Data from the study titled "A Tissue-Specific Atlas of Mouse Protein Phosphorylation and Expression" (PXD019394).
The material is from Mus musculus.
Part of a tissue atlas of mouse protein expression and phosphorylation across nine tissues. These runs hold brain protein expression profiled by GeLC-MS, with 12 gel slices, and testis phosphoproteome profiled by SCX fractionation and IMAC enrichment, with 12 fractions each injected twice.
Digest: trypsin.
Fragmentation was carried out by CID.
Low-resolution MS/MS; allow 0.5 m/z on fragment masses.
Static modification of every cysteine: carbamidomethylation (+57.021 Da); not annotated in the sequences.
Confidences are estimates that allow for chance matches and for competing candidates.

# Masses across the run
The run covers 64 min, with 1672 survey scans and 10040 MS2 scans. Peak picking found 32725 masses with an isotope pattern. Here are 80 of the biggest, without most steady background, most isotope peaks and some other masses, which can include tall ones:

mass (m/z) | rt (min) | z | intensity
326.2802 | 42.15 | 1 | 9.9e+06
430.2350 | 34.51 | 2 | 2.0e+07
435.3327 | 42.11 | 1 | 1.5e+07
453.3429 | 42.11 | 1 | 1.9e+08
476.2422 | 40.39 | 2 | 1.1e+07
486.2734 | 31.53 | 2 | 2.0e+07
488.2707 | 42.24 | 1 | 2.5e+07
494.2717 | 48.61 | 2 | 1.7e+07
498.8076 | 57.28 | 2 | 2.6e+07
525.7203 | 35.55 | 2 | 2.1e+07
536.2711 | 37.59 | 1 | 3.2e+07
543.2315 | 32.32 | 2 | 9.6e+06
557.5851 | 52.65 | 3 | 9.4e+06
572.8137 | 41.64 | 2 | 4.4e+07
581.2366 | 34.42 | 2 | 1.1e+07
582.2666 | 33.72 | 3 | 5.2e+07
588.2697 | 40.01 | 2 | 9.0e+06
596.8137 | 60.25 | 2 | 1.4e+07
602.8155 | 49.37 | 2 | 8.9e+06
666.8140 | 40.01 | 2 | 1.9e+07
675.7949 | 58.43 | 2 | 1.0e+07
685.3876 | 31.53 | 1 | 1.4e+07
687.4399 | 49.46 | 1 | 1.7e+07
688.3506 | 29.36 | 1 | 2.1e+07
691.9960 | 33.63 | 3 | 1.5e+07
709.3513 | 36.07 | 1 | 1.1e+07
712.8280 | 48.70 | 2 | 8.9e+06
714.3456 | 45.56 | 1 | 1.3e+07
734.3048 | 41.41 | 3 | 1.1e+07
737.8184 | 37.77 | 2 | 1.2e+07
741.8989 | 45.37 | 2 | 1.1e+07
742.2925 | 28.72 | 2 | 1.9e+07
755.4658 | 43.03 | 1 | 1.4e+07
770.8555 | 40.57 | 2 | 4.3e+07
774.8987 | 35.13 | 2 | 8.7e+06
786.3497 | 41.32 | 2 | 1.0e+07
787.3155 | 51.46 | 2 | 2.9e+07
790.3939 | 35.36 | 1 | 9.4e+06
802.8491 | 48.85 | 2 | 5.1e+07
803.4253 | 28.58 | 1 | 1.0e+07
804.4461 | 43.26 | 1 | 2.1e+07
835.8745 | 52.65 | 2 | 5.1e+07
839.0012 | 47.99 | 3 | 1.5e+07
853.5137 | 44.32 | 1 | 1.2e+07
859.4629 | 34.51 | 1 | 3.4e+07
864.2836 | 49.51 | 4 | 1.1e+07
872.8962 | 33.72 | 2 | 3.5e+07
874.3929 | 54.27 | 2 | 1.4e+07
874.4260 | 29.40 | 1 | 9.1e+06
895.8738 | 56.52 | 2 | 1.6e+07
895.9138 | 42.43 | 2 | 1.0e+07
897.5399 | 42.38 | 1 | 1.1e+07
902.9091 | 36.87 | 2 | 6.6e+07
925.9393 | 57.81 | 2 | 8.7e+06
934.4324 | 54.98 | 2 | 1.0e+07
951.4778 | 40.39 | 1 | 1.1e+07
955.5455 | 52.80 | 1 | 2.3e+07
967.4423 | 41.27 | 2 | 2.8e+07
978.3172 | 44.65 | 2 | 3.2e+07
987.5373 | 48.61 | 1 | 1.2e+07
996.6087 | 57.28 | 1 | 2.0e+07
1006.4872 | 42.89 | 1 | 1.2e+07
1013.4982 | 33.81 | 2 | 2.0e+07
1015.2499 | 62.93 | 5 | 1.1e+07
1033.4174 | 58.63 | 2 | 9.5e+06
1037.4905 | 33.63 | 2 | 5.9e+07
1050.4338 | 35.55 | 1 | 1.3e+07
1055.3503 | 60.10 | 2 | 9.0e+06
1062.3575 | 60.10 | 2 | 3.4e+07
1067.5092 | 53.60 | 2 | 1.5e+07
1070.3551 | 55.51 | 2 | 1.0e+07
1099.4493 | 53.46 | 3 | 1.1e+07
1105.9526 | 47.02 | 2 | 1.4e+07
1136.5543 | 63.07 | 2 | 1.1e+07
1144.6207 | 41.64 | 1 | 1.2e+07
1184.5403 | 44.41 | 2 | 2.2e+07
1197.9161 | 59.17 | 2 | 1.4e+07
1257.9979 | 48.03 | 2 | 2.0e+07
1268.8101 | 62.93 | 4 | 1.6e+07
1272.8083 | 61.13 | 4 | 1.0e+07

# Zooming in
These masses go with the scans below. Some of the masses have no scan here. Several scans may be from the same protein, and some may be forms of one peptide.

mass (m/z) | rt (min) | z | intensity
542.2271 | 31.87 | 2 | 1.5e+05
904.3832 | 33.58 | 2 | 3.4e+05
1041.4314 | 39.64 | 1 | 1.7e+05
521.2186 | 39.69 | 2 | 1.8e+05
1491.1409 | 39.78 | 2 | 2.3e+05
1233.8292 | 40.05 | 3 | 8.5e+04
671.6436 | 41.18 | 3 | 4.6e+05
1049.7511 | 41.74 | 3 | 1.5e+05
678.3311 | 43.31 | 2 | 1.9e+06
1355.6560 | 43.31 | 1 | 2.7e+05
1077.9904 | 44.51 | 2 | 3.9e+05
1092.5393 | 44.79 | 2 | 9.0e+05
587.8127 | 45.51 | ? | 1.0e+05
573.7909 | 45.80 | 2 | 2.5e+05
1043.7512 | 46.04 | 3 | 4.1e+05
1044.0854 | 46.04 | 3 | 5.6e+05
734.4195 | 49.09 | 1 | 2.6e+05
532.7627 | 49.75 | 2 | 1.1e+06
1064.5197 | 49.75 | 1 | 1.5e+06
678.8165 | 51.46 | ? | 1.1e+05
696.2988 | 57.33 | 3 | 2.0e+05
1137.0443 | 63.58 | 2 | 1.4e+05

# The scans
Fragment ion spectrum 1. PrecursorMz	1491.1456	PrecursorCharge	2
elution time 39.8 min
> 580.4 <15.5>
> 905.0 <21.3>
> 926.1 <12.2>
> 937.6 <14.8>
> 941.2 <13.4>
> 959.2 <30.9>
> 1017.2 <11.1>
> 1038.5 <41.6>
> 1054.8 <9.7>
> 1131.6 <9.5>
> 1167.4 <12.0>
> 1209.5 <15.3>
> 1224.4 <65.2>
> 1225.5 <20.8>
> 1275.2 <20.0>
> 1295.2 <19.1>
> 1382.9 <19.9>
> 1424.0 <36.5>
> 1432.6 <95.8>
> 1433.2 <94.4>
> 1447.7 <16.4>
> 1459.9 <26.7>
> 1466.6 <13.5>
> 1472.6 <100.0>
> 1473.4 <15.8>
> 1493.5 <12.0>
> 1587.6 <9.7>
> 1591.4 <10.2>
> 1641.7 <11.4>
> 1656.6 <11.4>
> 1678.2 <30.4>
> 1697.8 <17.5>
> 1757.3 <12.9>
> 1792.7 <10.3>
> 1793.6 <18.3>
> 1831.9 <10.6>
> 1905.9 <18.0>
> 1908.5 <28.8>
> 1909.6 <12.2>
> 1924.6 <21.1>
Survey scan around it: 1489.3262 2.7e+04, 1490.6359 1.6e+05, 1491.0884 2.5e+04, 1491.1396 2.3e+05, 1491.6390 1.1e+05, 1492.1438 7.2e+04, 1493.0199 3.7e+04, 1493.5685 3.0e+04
Annotation:
937.6 → y(9)
941.2 → b(9)-18
959.2 → b(9)
1038.5 → y(10)
1167.4 → y(11)
1224.4 → y(12)
1225.5 → y(12) M+1
1295.2 → y(13)
1382.9 → y(26)^2
1493.5 → y(15)-98
1587.6 → b(15)-98
1591.4 → y(15)
1793.6 → y(17)
1908.5 → y(18)
1909.6 → y(18) M+1
1924.6 → b(18)-18
Peptide: TDLTQGDEVIDTTS[Phospho]EAGETSSTSETTPK at M+1 (likely); alternatively TDLTQGDEVIDTT[Phospho]SEAGETSSTSETTPK at M+1 (long shot); alternatively TDLTQGDEVIDT[Phospho]TSEAGETSSTSETTPK at M+1 (long shot)
The peaks do not settle the modification site.

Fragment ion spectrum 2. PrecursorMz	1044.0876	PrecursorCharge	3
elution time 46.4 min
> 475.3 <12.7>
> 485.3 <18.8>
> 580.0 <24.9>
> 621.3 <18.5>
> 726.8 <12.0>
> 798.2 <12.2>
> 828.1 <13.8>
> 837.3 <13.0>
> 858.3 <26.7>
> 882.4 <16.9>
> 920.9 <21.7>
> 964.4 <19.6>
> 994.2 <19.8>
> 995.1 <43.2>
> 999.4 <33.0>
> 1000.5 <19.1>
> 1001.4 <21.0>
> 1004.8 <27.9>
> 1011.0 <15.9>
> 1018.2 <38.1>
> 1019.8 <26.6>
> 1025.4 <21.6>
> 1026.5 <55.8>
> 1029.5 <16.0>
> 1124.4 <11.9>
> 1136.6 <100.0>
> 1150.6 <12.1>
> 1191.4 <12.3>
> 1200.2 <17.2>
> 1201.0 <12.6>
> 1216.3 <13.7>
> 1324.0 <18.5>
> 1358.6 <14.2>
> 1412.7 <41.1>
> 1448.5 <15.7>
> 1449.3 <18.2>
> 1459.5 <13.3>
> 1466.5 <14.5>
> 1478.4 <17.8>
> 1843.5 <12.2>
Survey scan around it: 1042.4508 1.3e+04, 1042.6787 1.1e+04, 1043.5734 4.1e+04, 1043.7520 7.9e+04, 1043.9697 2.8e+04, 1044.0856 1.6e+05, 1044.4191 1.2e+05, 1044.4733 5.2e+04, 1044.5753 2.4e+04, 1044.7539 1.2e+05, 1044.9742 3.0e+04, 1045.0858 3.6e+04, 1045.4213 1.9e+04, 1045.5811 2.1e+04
Annotation:
580.0 → y(9)^2
837.3 → y(14)^2
858.3 → b(8)
882.4 → y(7)
920.9 → y(15)^2
964.4 → y(16)^2
1001.4 → b(9)-17
1011.0 → p-98^3
1018.2 → b(9)
1029.5 → y(8)
1124.4 → b(20)^2
1136.6 → y(19)^2
1191.4 → y(20)-18^2
1200.2 → y(20)^2
1358.6 → b(13)-98
1412.7 → b(25)^2
1466.5 → y(25)^2 or y(26)-98^2
1478.4 → b(26)^2
Peptide: VVTSDDIQCPSSS[Phospho]PESSDEFSETQMMR at M+1 (likely); alternatively VVTSDDIQCPSSSPES[Phospho]SDEFSETQMMR at M+1 (long shot); alternatively VVTSDDIQCPSSSPESS[Phospho]DEFSETQMMR at M+1 (long shot); alternatively VVTSDDIQCPSS[Phospho]SPESSDEFSETQMMR at M+1 (long shot)
The peaks do not settle the modification site.

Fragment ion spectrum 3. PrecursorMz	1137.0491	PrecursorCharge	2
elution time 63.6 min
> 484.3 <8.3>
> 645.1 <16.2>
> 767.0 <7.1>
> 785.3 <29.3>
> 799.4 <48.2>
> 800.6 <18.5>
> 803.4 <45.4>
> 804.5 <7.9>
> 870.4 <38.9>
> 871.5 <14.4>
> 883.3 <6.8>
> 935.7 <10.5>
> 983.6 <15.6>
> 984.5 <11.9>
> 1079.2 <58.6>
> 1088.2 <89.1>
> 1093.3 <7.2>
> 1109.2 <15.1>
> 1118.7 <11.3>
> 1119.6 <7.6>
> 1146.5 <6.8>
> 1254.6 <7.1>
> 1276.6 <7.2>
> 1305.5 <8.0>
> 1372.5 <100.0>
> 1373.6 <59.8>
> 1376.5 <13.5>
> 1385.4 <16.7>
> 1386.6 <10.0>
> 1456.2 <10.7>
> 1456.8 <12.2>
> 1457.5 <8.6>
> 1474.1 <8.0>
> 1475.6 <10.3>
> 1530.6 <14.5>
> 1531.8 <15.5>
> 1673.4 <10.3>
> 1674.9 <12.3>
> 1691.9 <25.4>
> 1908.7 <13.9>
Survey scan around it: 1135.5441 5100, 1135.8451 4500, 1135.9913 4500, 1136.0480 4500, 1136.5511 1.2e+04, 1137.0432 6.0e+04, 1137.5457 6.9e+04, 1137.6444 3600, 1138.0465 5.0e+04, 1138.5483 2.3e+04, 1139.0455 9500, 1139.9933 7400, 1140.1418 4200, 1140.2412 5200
Annotation:
484.3 → b(4)-98
799.4 → y(7)
800.6 → y(7) M+1
870.4 → y(8)
871.5 → y(8) M+1
883.3 → b(7)-17
983.6 → y(9)
984.5 → y(9) M+1
1146.5 → y(10)
1372.5 → y(12)
1373.6 → y(12) M+1
1456.8 → y(13)-17
1530.6 → y(14)
Peptide: T[Phospho]WTLCGTPEYLAPEIILSK at M+1 (toss-up); alternatively T[Phospho]WTLCGTPEYLAPEVIQSK (long shot)
The evidence is split between these peptides.

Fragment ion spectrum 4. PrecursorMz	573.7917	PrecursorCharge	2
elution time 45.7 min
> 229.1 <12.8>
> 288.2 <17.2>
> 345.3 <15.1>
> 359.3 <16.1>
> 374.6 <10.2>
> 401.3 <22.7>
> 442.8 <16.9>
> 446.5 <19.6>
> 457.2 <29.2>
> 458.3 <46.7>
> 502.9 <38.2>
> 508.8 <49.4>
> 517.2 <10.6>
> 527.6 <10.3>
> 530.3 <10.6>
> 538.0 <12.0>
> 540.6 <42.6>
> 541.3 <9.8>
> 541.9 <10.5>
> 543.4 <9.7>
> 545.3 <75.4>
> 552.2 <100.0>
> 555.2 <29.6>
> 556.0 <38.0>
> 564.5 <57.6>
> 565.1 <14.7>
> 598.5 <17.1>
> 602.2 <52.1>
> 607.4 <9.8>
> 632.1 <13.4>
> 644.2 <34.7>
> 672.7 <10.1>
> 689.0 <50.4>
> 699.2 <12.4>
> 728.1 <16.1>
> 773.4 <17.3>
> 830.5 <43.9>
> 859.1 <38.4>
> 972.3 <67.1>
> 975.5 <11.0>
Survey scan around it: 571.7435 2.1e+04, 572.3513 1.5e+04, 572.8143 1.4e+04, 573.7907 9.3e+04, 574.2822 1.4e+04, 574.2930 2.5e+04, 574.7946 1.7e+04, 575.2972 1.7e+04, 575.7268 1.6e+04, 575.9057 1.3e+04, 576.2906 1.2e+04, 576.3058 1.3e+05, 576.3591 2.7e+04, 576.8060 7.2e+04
Annotation:
288.2 → y(2)
401.3 → y(3)
458.3 → y(4)
502.9 → b(5)
508.8 → y(10)^2
545.3 → y(5)
564.5 → p-18^2
602.2 → b(6)
644.2 → y(6)
689.0 → b(7)
728.1 → b(8)-18
773.4 → y(7)
830.5 → y(8)
859.1 → b(9)
972.3 → b(10)
Peptide: [Carbamyl]-SGEGEVSGLLR (very likely)

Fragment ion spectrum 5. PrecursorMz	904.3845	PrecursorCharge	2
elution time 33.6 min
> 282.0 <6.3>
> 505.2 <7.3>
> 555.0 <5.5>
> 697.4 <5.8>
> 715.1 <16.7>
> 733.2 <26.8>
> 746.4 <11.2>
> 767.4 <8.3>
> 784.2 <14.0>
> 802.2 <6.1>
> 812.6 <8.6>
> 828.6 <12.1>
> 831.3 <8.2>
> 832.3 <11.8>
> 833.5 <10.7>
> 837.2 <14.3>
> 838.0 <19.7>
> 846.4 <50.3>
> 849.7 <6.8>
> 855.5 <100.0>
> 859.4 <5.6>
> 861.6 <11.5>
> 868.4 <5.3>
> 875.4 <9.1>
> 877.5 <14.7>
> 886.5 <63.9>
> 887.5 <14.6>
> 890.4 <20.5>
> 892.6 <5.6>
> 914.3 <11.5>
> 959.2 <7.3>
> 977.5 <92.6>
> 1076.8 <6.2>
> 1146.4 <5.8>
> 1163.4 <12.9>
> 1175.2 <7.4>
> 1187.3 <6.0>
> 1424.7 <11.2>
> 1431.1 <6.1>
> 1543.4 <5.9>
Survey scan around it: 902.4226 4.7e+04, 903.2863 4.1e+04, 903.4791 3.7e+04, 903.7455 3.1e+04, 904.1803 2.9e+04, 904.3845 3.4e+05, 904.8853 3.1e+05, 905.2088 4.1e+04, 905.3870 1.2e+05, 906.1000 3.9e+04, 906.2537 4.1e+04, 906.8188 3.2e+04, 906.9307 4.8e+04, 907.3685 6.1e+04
Annotation:
505.2 → y(4)
715.1 → b(7)-17
733.2 → b(8)-98
746.4 → y(6)
831.3 → b(8)
855.5 → p-98^2
877.5 → b(10)-98
890.4 → y(8)
977.5 → y(9)
1076.8 → y(10)
1146.4 → y(11)-17
1163.4 → y(11)
1175.2 → b(12)
1424.7 → y(14)
1543.4 → b(15)-17
Peptide: S[Phospho]TDSSSSVSGSLQQETK (toss-up); alternatively ST[Phospho]DSSSSVSGSLQQETK (long shot); alternatively STDS[Phospho]SSSVSGSLQQETK (long shot); alternatively STDSS[Phospho]SSVSGSLQQETK (long shot)
The peaks do not settle the modification site.

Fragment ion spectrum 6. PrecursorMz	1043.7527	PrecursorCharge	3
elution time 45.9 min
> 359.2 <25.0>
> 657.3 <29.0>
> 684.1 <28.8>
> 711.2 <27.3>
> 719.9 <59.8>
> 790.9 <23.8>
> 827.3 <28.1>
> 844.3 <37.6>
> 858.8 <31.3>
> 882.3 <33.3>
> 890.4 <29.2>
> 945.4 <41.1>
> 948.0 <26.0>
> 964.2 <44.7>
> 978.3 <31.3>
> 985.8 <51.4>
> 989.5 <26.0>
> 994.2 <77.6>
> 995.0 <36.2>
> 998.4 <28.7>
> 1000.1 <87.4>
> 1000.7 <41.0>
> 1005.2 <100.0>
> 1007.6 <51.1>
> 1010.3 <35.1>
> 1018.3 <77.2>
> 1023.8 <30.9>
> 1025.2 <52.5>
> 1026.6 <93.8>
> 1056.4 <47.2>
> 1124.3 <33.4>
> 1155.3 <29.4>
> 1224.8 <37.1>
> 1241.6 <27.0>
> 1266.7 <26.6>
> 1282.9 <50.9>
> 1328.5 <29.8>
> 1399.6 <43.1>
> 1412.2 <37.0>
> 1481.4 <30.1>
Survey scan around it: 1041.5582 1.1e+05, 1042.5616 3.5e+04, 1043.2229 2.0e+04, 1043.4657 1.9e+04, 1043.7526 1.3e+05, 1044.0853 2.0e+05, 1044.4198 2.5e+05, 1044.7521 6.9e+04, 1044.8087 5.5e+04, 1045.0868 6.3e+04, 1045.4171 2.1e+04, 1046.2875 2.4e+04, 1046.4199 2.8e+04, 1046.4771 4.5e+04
Annotation:
359.2 → a(4)
719.9 → b(13)-18^2
882.3 → y(7)
964.2 → y(16)^2
1007.6 → y(18)-98^2 or y(17)^2
1018.3 → b(9)
1056.4 → y(18)^2
1124.3 → b(20)^2
1282.9 → b(23)^2
Peptide: VVTSDDIQCPSSS[Phospho]PESSDEFSETQMMR (long shot); alternatively VVTSDDIQCPSS[Phospho]SPESSDEFSETQMMR (long shot); alternatively VVTSDDIQCPSSSPES[Phospho]SDEFSETQMMR (long shot); alternatively VVTSDDIQCPSSSPESS[Phospho]DEFSETQMMR (long shot)
The peaks do not settle the modification site.

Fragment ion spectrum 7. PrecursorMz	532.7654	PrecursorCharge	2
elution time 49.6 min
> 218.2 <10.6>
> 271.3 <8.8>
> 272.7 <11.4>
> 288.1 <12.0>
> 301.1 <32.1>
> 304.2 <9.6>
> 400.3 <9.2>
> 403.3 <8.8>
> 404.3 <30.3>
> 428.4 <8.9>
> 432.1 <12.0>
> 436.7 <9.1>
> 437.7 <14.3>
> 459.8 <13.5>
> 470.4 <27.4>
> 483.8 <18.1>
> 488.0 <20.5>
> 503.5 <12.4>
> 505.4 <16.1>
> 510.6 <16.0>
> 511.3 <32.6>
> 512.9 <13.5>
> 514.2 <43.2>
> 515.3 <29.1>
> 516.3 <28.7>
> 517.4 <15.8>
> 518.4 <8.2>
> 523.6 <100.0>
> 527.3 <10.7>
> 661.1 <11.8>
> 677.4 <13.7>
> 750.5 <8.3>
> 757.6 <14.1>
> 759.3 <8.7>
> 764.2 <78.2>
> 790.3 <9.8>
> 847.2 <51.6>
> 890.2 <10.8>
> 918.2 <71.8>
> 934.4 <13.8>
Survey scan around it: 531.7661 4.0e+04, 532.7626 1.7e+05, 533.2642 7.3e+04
Annotation:
218.2 → y(2)
301.1 → b(3)
404.3 → y(3)
432.1 → y(7)^2
523.6 → p-18^2
661.1 → b(6)
677.4 → y(5)
764.2 → y(6)
847.2 → b(7)
918.2 → b(8)
934.4 → y(8)
Peptide: [Carbamyl]-SAVSCLWAK (very likely)

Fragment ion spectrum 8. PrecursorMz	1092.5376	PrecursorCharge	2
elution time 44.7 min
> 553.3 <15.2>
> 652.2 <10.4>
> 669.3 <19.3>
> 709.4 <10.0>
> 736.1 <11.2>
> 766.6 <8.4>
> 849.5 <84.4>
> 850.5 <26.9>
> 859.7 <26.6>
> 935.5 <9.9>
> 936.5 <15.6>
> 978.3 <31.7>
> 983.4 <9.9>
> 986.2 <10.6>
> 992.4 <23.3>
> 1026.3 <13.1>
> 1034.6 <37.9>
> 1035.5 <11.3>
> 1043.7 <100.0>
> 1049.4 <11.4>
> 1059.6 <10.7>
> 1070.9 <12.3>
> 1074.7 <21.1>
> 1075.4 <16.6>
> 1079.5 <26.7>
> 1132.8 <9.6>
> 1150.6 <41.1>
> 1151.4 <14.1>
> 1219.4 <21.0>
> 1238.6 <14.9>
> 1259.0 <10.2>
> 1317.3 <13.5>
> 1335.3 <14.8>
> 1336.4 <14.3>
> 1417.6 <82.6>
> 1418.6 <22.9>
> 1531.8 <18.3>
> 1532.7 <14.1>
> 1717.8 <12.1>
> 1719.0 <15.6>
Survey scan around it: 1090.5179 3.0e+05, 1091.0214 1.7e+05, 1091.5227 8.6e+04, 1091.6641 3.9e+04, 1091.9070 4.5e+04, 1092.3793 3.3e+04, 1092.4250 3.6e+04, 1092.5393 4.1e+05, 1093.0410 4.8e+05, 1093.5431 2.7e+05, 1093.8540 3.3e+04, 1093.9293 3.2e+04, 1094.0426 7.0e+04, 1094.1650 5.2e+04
Annotation:
553.3 → y(5)
669.3 → b(7)-98
709.4 → y(14)^2
766.6 → y(15)^2
849.5 → y(8)
850.5 → y(8) M+1
859.7 → y(17)^2
936.5 → b(10)-98
983.4 → y(19)-18^2
992.4 → y(19)^2
1034.6 → b(10)
1035.5 → b(10) M+1
1043.7 → p-98^2
1079.5 → y(10)
1150.6 → y(11)
1151.4 → y(11) M+1
1417.6 → y(14)
1418.6 → y(14) M+1
1531.8 → y(15)
1532.7 → y(15) M+1
1717.8 → y(17)
1719.0 → y(17) M+1
Peptide: SIS[Phospho]VGENPGLATEPQAPAPIR (toss-up); alternatively S[Phospho]ISVGENPGLATEPQAPAPIR (long shot)
The peaks do not settle the modification site.

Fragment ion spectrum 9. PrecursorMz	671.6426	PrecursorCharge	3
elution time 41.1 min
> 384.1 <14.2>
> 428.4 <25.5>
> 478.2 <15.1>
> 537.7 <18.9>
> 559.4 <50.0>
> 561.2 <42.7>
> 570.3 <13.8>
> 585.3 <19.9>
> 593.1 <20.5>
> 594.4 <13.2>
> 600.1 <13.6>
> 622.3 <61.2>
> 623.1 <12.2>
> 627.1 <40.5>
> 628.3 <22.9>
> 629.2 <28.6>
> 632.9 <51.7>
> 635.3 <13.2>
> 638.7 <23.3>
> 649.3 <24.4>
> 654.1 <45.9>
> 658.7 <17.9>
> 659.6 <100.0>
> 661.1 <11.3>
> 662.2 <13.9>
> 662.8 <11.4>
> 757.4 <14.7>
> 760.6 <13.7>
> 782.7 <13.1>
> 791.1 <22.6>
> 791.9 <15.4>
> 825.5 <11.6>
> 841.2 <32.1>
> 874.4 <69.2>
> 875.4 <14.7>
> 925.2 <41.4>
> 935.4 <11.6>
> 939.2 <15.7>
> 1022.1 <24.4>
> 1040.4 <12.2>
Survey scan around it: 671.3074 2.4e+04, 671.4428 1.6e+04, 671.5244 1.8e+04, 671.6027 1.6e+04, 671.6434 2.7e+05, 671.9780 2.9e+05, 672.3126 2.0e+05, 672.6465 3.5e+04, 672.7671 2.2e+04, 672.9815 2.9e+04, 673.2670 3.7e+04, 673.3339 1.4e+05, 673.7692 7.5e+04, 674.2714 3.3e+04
Annotation:
384.1 → b(4)-18
537.7 → y(10)^2
559.4 → y(5)
561.2 → b(10)-18^2
570.3 → b(10)^2
594.4 → y(11)^2
627.1 → b(11)^2
658.7 → y(12)^2
757.4 → y(14)-98^2
760.6 → y(7)
874.4 → y(8)
875.4 → y(8) M+1
925.2 → b(17)-18^2
939.2 → b(8)
1040.4 → b(9)
Peptide: SNSLS[Phospho]EQLTVNSNPDTVK (toss-up); alternatively SNS[Phospho]LSEQLTVNSNPDTVK (long shot); alternatively S[Phospho]NSLSEQLTVNSNPDTVK (long shot)
The peaks do not settle the modification site.

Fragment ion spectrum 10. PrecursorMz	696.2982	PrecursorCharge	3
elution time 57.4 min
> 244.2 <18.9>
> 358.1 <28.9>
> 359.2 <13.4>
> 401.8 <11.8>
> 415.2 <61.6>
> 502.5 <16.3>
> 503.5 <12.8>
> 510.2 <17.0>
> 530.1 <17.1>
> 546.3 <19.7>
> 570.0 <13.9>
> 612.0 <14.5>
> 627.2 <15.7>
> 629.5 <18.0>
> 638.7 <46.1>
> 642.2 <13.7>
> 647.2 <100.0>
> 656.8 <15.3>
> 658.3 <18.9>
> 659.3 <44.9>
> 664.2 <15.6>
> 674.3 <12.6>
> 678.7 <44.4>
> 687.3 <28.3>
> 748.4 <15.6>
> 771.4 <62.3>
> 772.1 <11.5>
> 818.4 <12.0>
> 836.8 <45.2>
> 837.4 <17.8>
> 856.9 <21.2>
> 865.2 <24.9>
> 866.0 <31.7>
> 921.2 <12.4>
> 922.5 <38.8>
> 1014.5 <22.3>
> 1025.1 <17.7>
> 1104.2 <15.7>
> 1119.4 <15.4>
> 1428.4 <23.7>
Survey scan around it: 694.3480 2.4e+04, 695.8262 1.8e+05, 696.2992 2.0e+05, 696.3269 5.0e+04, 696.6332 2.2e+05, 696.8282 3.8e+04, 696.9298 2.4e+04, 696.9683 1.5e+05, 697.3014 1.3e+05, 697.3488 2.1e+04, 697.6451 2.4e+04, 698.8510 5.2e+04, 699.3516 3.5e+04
Annotation:
244.2 → y(2)
358.1 → y(3)
415.2 → y(4)
546.3 → y(5)
642.2 → b(5)-98
659.3 → y(6)
674.3 → y(14)^2
771.4 → b(14)^2
836.8 → b(15)^2
865.2 → b(16)^2
922.5 → b(17)^2
1014.5 → b(9)-98
1428.4 → b(13)
Peptide: YFDS[Phospho]FGDLSSASAIMGNPK (toss-up); alternatively YFDSFGDLSSAS[Phospho]AIMGNPK (long shot); alternatively YFDSFGDLSS[Phospho]ASAIMGNPK (long shot); alternatively Y[Phospho]FDSFGDLSSASAIMGNPK (long shot)
The peaks do not settle the modification site.

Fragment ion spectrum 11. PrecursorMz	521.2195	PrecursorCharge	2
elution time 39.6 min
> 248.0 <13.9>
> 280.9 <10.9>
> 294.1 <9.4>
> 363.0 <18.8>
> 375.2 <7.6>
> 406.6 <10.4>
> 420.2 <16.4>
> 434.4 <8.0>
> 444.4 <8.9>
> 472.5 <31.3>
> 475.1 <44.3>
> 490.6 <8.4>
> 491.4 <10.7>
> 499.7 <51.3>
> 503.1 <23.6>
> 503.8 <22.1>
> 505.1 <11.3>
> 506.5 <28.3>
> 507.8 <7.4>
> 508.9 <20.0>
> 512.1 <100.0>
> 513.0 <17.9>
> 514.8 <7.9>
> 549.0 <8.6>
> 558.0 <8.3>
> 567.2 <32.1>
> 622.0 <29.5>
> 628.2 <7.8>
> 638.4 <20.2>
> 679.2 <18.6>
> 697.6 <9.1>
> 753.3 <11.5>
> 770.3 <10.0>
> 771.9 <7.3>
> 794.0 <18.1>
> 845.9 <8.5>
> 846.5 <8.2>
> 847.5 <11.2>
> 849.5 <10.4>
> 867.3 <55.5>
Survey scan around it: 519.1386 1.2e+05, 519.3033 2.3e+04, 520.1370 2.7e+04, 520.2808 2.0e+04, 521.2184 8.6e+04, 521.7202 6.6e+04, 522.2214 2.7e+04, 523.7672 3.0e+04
Annotation:
248.0 → y(2)
363.0 → y(3)
420.2 → y(4)
434.4 → y(8)^2
475.1 → b(4)
512.1 → p-18^2
567.2 → y(5)
679.2 → b(6)
753.3 → y(7)
867.3 → y(8)
Peptide: [Carbamyl]-MNDAFGDTK (very likely)

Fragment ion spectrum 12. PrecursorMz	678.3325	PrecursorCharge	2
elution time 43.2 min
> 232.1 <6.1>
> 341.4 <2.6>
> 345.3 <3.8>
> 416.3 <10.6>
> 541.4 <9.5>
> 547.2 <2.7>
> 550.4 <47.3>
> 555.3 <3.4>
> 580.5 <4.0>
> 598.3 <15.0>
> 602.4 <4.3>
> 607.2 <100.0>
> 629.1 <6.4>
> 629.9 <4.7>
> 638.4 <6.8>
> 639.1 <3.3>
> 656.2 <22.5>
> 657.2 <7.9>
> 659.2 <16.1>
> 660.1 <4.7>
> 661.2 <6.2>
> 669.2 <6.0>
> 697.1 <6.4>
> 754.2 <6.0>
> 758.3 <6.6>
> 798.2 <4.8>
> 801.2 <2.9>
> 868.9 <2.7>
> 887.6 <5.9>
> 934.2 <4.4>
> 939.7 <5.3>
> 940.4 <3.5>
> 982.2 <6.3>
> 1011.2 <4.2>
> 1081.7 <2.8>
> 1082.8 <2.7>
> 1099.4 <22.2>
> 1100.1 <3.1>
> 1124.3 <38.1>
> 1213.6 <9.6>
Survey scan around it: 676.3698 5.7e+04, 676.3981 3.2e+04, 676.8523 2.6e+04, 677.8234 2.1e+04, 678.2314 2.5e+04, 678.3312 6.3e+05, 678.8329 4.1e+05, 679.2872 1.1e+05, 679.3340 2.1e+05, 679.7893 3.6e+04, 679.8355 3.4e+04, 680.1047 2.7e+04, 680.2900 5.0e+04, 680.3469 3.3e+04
Annotation:
232.1 → y(2)
345.3 → y(3)
416.3 → y(4)
541.4 → y(11)-18^2
550.4 → y(11)^2
598.3 → b(5) or y(12)-18^2
607.2 → y(12)^2
659.2 → y(7)
660.1 → y(7) M+1
697.1 → b(6)
754.2 → b(7)
758.3 → y(8)
940.4 → b(9)
1011.2 → b(10)
1099.4 → y(11)
1124.3 → b(11)
1213.6 → y(12)
Peptide: [Carbamyl]-VNPDEVGGEALGR (very likely)

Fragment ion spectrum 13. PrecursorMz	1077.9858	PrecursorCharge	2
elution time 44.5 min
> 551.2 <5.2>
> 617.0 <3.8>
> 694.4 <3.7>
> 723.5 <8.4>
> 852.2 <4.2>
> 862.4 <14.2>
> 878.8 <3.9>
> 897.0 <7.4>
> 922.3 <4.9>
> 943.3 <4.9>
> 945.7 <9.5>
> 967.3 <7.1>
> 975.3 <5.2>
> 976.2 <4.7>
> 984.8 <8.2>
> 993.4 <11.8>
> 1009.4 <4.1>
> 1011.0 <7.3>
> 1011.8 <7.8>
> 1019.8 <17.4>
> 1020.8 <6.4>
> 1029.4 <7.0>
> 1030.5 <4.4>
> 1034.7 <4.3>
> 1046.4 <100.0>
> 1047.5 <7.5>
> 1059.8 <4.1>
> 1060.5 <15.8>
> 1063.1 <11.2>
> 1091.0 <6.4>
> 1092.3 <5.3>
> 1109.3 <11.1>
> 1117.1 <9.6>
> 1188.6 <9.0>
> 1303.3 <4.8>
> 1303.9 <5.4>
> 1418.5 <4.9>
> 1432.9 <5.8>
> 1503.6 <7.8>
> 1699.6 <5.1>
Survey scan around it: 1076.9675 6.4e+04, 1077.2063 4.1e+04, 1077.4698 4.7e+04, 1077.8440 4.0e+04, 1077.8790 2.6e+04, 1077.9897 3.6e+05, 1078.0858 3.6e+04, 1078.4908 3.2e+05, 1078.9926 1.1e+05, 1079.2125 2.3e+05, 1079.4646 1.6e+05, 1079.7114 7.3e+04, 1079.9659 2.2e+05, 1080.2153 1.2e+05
Annotation:
551.2 → y(4)
967.3 → b(9)
1029.4 → y(9)-17
1030.5 → y(9)-17 M+1
1046.4 → y(9)
1047.5 → y(9) M+1
1109.3 → b(11)
1188.6 → y(11)
1418.5 → b(14)
1503.6 → y(14)
Peptide: NSSS[Phospho]PVSLDAAPPDSVNVYR (toss-up); alternatively NSS[Phospho]SPVSLDAAPPDSVNVYR (long shot); alternatively NS[Phospho]SSPVSLDAAPPDSVNVYR (long shot)
The peaks do not settle the modification site.

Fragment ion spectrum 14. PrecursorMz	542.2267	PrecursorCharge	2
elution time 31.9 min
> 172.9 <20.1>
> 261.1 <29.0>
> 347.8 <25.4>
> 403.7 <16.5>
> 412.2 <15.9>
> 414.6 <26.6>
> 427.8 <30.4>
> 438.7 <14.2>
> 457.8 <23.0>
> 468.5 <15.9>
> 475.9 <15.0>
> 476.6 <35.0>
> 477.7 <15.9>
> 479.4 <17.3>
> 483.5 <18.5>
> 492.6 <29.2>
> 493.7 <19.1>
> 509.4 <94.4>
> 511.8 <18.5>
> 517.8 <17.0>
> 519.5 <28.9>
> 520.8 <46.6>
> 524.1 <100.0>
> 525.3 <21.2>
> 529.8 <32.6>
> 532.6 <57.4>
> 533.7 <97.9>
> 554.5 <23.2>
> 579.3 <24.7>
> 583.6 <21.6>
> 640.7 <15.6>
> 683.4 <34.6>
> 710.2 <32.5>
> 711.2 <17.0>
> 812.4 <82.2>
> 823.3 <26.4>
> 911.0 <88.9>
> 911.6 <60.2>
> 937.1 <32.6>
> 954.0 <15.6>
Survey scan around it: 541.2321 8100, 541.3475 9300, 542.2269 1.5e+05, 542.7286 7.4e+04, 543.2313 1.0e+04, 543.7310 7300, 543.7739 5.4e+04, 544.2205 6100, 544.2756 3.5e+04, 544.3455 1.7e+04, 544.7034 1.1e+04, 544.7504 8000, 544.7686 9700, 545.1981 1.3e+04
Annotation:
172.9 → b(1)
554.5 → y(4)
683.4 → y(5)
812.4 → y(6)
911.6 → y(7)
Peptide: [Carbamyl]-EVEEDEYK (likely)

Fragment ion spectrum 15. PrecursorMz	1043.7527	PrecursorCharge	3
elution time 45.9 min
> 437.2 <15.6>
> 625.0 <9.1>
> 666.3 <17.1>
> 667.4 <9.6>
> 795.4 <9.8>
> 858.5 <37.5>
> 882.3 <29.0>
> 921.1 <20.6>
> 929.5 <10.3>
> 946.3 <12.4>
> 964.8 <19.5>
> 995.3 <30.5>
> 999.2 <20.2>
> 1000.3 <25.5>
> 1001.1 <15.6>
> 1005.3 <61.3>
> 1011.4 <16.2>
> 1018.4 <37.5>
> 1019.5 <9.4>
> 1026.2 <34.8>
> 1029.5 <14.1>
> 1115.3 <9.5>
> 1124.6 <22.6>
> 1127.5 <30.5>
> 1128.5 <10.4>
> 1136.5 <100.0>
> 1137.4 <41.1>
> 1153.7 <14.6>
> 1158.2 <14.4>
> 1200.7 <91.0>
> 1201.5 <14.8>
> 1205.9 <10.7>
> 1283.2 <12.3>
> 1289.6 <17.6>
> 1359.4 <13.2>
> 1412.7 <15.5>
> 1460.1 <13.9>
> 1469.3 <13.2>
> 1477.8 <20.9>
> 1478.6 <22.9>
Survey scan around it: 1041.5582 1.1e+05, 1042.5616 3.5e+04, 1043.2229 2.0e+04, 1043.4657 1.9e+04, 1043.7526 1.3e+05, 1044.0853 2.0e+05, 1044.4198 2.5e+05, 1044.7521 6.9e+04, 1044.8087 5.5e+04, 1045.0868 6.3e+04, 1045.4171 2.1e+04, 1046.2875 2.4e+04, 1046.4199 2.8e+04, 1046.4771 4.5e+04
Annotation:
437.2 → y(3)
666.3 → y(5)
667.4 → y(5) M+1
795.4 → y(6)
858.5 → b(8)
882.3 → y(7)
921.1 → y(15)^2
964.8 → y(16)^2
1018.4 → b(9)
1019.5 → b(9) M+1
1029.5 → y(8)
1115.3 → b(20)-18^2 or b(10)
1124.6 → b(20)^2
1127.5 → y(19)-18^2
1136.5 → y(19)^2
1200.7 → y(20)^2
1283.2 → b(23)^2
1289.6 → b(12)
1412.7 → b(25)^2
1469.3 → b(26)-18^2
Peptide: VVTSDDIQCPSSS[Phospho]PESSDEFSETQMMR (toss-up); alternatively VVTSDDIQCPSSSPES[Phospho]SDEFSETQMMR (long shot); alternatively VVTSDDIQCPSSSPESS[Phospho]DEFSETQMMR (long shot)
The peaks do not settle the modification site.

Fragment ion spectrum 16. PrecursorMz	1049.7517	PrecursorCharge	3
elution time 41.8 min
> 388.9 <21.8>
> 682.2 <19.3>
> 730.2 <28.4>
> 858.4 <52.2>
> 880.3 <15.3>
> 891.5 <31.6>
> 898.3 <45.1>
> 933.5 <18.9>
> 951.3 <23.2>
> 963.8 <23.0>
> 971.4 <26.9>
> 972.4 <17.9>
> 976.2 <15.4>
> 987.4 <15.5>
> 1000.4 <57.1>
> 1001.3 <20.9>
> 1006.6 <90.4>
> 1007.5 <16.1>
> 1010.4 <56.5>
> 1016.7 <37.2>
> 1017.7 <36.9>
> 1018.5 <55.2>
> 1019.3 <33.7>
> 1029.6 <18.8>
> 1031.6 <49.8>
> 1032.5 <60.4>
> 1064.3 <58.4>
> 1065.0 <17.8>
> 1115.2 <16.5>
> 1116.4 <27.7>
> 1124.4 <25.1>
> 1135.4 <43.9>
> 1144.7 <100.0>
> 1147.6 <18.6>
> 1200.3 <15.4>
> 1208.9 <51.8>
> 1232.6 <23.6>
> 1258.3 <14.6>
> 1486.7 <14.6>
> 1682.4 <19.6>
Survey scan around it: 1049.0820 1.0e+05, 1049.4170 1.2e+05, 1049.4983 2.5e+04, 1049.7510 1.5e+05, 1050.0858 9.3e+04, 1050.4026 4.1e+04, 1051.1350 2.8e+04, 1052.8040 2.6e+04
Annotation:
682.2 → y(5)
730.2 → b(7)
858.4 → b(8)
898.3 → y(7)
963.8 → y(16)-17^2 or y(16)-18^2
1000.4 → b(9)-18
1001.3 → b(9)-18 M+1
1016.7 → p-98^3
1018.5 → b(9)
1064.3 → y(18)^2
1124.4 → b(20)^2
1144.7 → y(19)^2
1208.9 → y(20)^2
1232.6 → b(22)^2
1682.4 → b(15)
Peptide: VVTSDDIQCPSSS[Phospho]PESSDEFSETQM[Oxidation]MR at M+2 (toss-up); alternatively VVTSDDIQCPSS[Phospho]SPESSDEFSETQM[Oxidation]MR at M+2 (long shot); alternatively VVTSDDIQCPSS[Phospho]SPESSDEFSETQMM[Oxidation]R at M+2 (long shot); alternatively VVTSDDIQCPSSSPES[Phospho]SDEFSETQM[Oxidation]MR at M+2 (long shot)
The peaks do not settle the modification site.

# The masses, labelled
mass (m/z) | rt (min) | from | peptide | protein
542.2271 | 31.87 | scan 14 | [Carbamyl]-EVEEDEYK (uncertain) | Hsp90b1, if the peptide is right
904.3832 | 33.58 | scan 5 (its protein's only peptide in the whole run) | S[Phospho]TDSSSSVSGSLQQETK (site uncertain) | Caap1 (rests on one peptide)
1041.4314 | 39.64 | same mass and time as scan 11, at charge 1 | [Carbamyl]-MNDAFGDTK | Trim28
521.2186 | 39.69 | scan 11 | [Carbamyl]-MNDAFGDTK | Trim28
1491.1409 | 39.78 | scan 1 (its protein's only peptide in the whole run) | TDLTQGDEVIDTTS[Phospho]EAGETSSTSETTPK at M+1 (site uncertain) | Ranbp2 (rests on one peptide)
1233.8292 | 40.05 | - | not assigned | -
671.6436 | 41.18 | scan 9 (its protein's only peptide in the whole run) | SNSLS[Phospho]EQLTVNSNPDTVK (site uncertain) | Fkbp15 (rests on one peptide)
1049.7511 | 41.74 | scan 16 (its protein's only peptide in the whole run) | VVTSDDIQCPSSS[Phospho]PESSDEFSETQM[Oxidation]MR at M+2 (only a guess) | Predicted gene 4779 (A0A1B0GR91), if the peptide is right (rests on one peptide)
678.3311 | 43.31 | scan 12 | [Carbamyl]-VNPDEVGGEALGR | Hbb-b2 (or a close relative)
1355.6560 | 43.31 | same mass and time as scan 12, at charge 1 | [Carbamyl]-VNPDEVGGEALGR | Hbb-b2 (or a close relative)
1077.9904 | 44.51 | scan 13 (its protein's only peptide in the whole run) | NSSS[Phospho]PVSLDAAPPDSVNVYR (site uncertain) | Usp54 (rests on one peptide)
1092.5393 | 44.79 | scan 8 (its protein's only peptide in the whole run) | SIS[Phospho]VGENPGLATEPQAPAPIR (site uncertain) | Mapkbp1 (rests on one peptide)
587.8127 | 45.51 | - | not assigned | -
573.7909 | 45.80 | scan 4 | [Carbamyl]-SGEGEVSGLLR | Trim28
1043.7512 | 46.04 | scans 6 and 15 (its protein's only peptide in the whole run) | VVTSDDIQCPSSS[Phospho]PESSDEFSETQMMR (site uncertain) | Predicted gene 4779 (A0A1B0GR91) (rests on one peptide)
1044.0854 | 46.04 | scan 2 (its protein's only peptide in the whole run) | VVTSDDIQCPSSS[Phospho]PESSDEFSETQMMR at M+1 (site uncertain) | Predicted gene 4779 (A0A1B0GR91) (rests on one peptide)
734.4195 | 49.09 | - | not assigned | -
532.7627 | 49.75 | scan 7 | [Carbamyl]-SAVSCLWAK | Hbb-b2 (or a close relative)
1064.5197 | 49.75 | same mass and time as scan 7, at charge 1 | [Carbamyl]-SAVSCLWAK | Hbb-b2 (or a close relative)
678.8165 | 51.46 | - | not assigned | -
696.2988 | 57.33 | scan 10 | YFDS[Phospho]FGDLSSASAIMGNPK (site uncertain) | Hbb-b2 (or a close relative)
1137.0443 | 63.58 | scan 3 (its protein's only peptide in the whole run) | T[Phospho]WTLCGTPEYLAPEIILSK at M+1 (uncertain) | Prkaca (or a close relative), if the peptide is right (rests on one peptide)

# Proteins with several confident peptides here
- Scans 4 and 11: 2 peptides of Transcription intermediary factor 1-beta (Trim28, Q62318). These scans cover residues 473-483 and 796-804 of its 834 residues.
- Scans 7, 10 and 12: 3 peptides of Hemoglobin subunit beta-2 (Hbb-b2, P02089). These scans cover residues 10-31 and 42-60 of its 147 residues.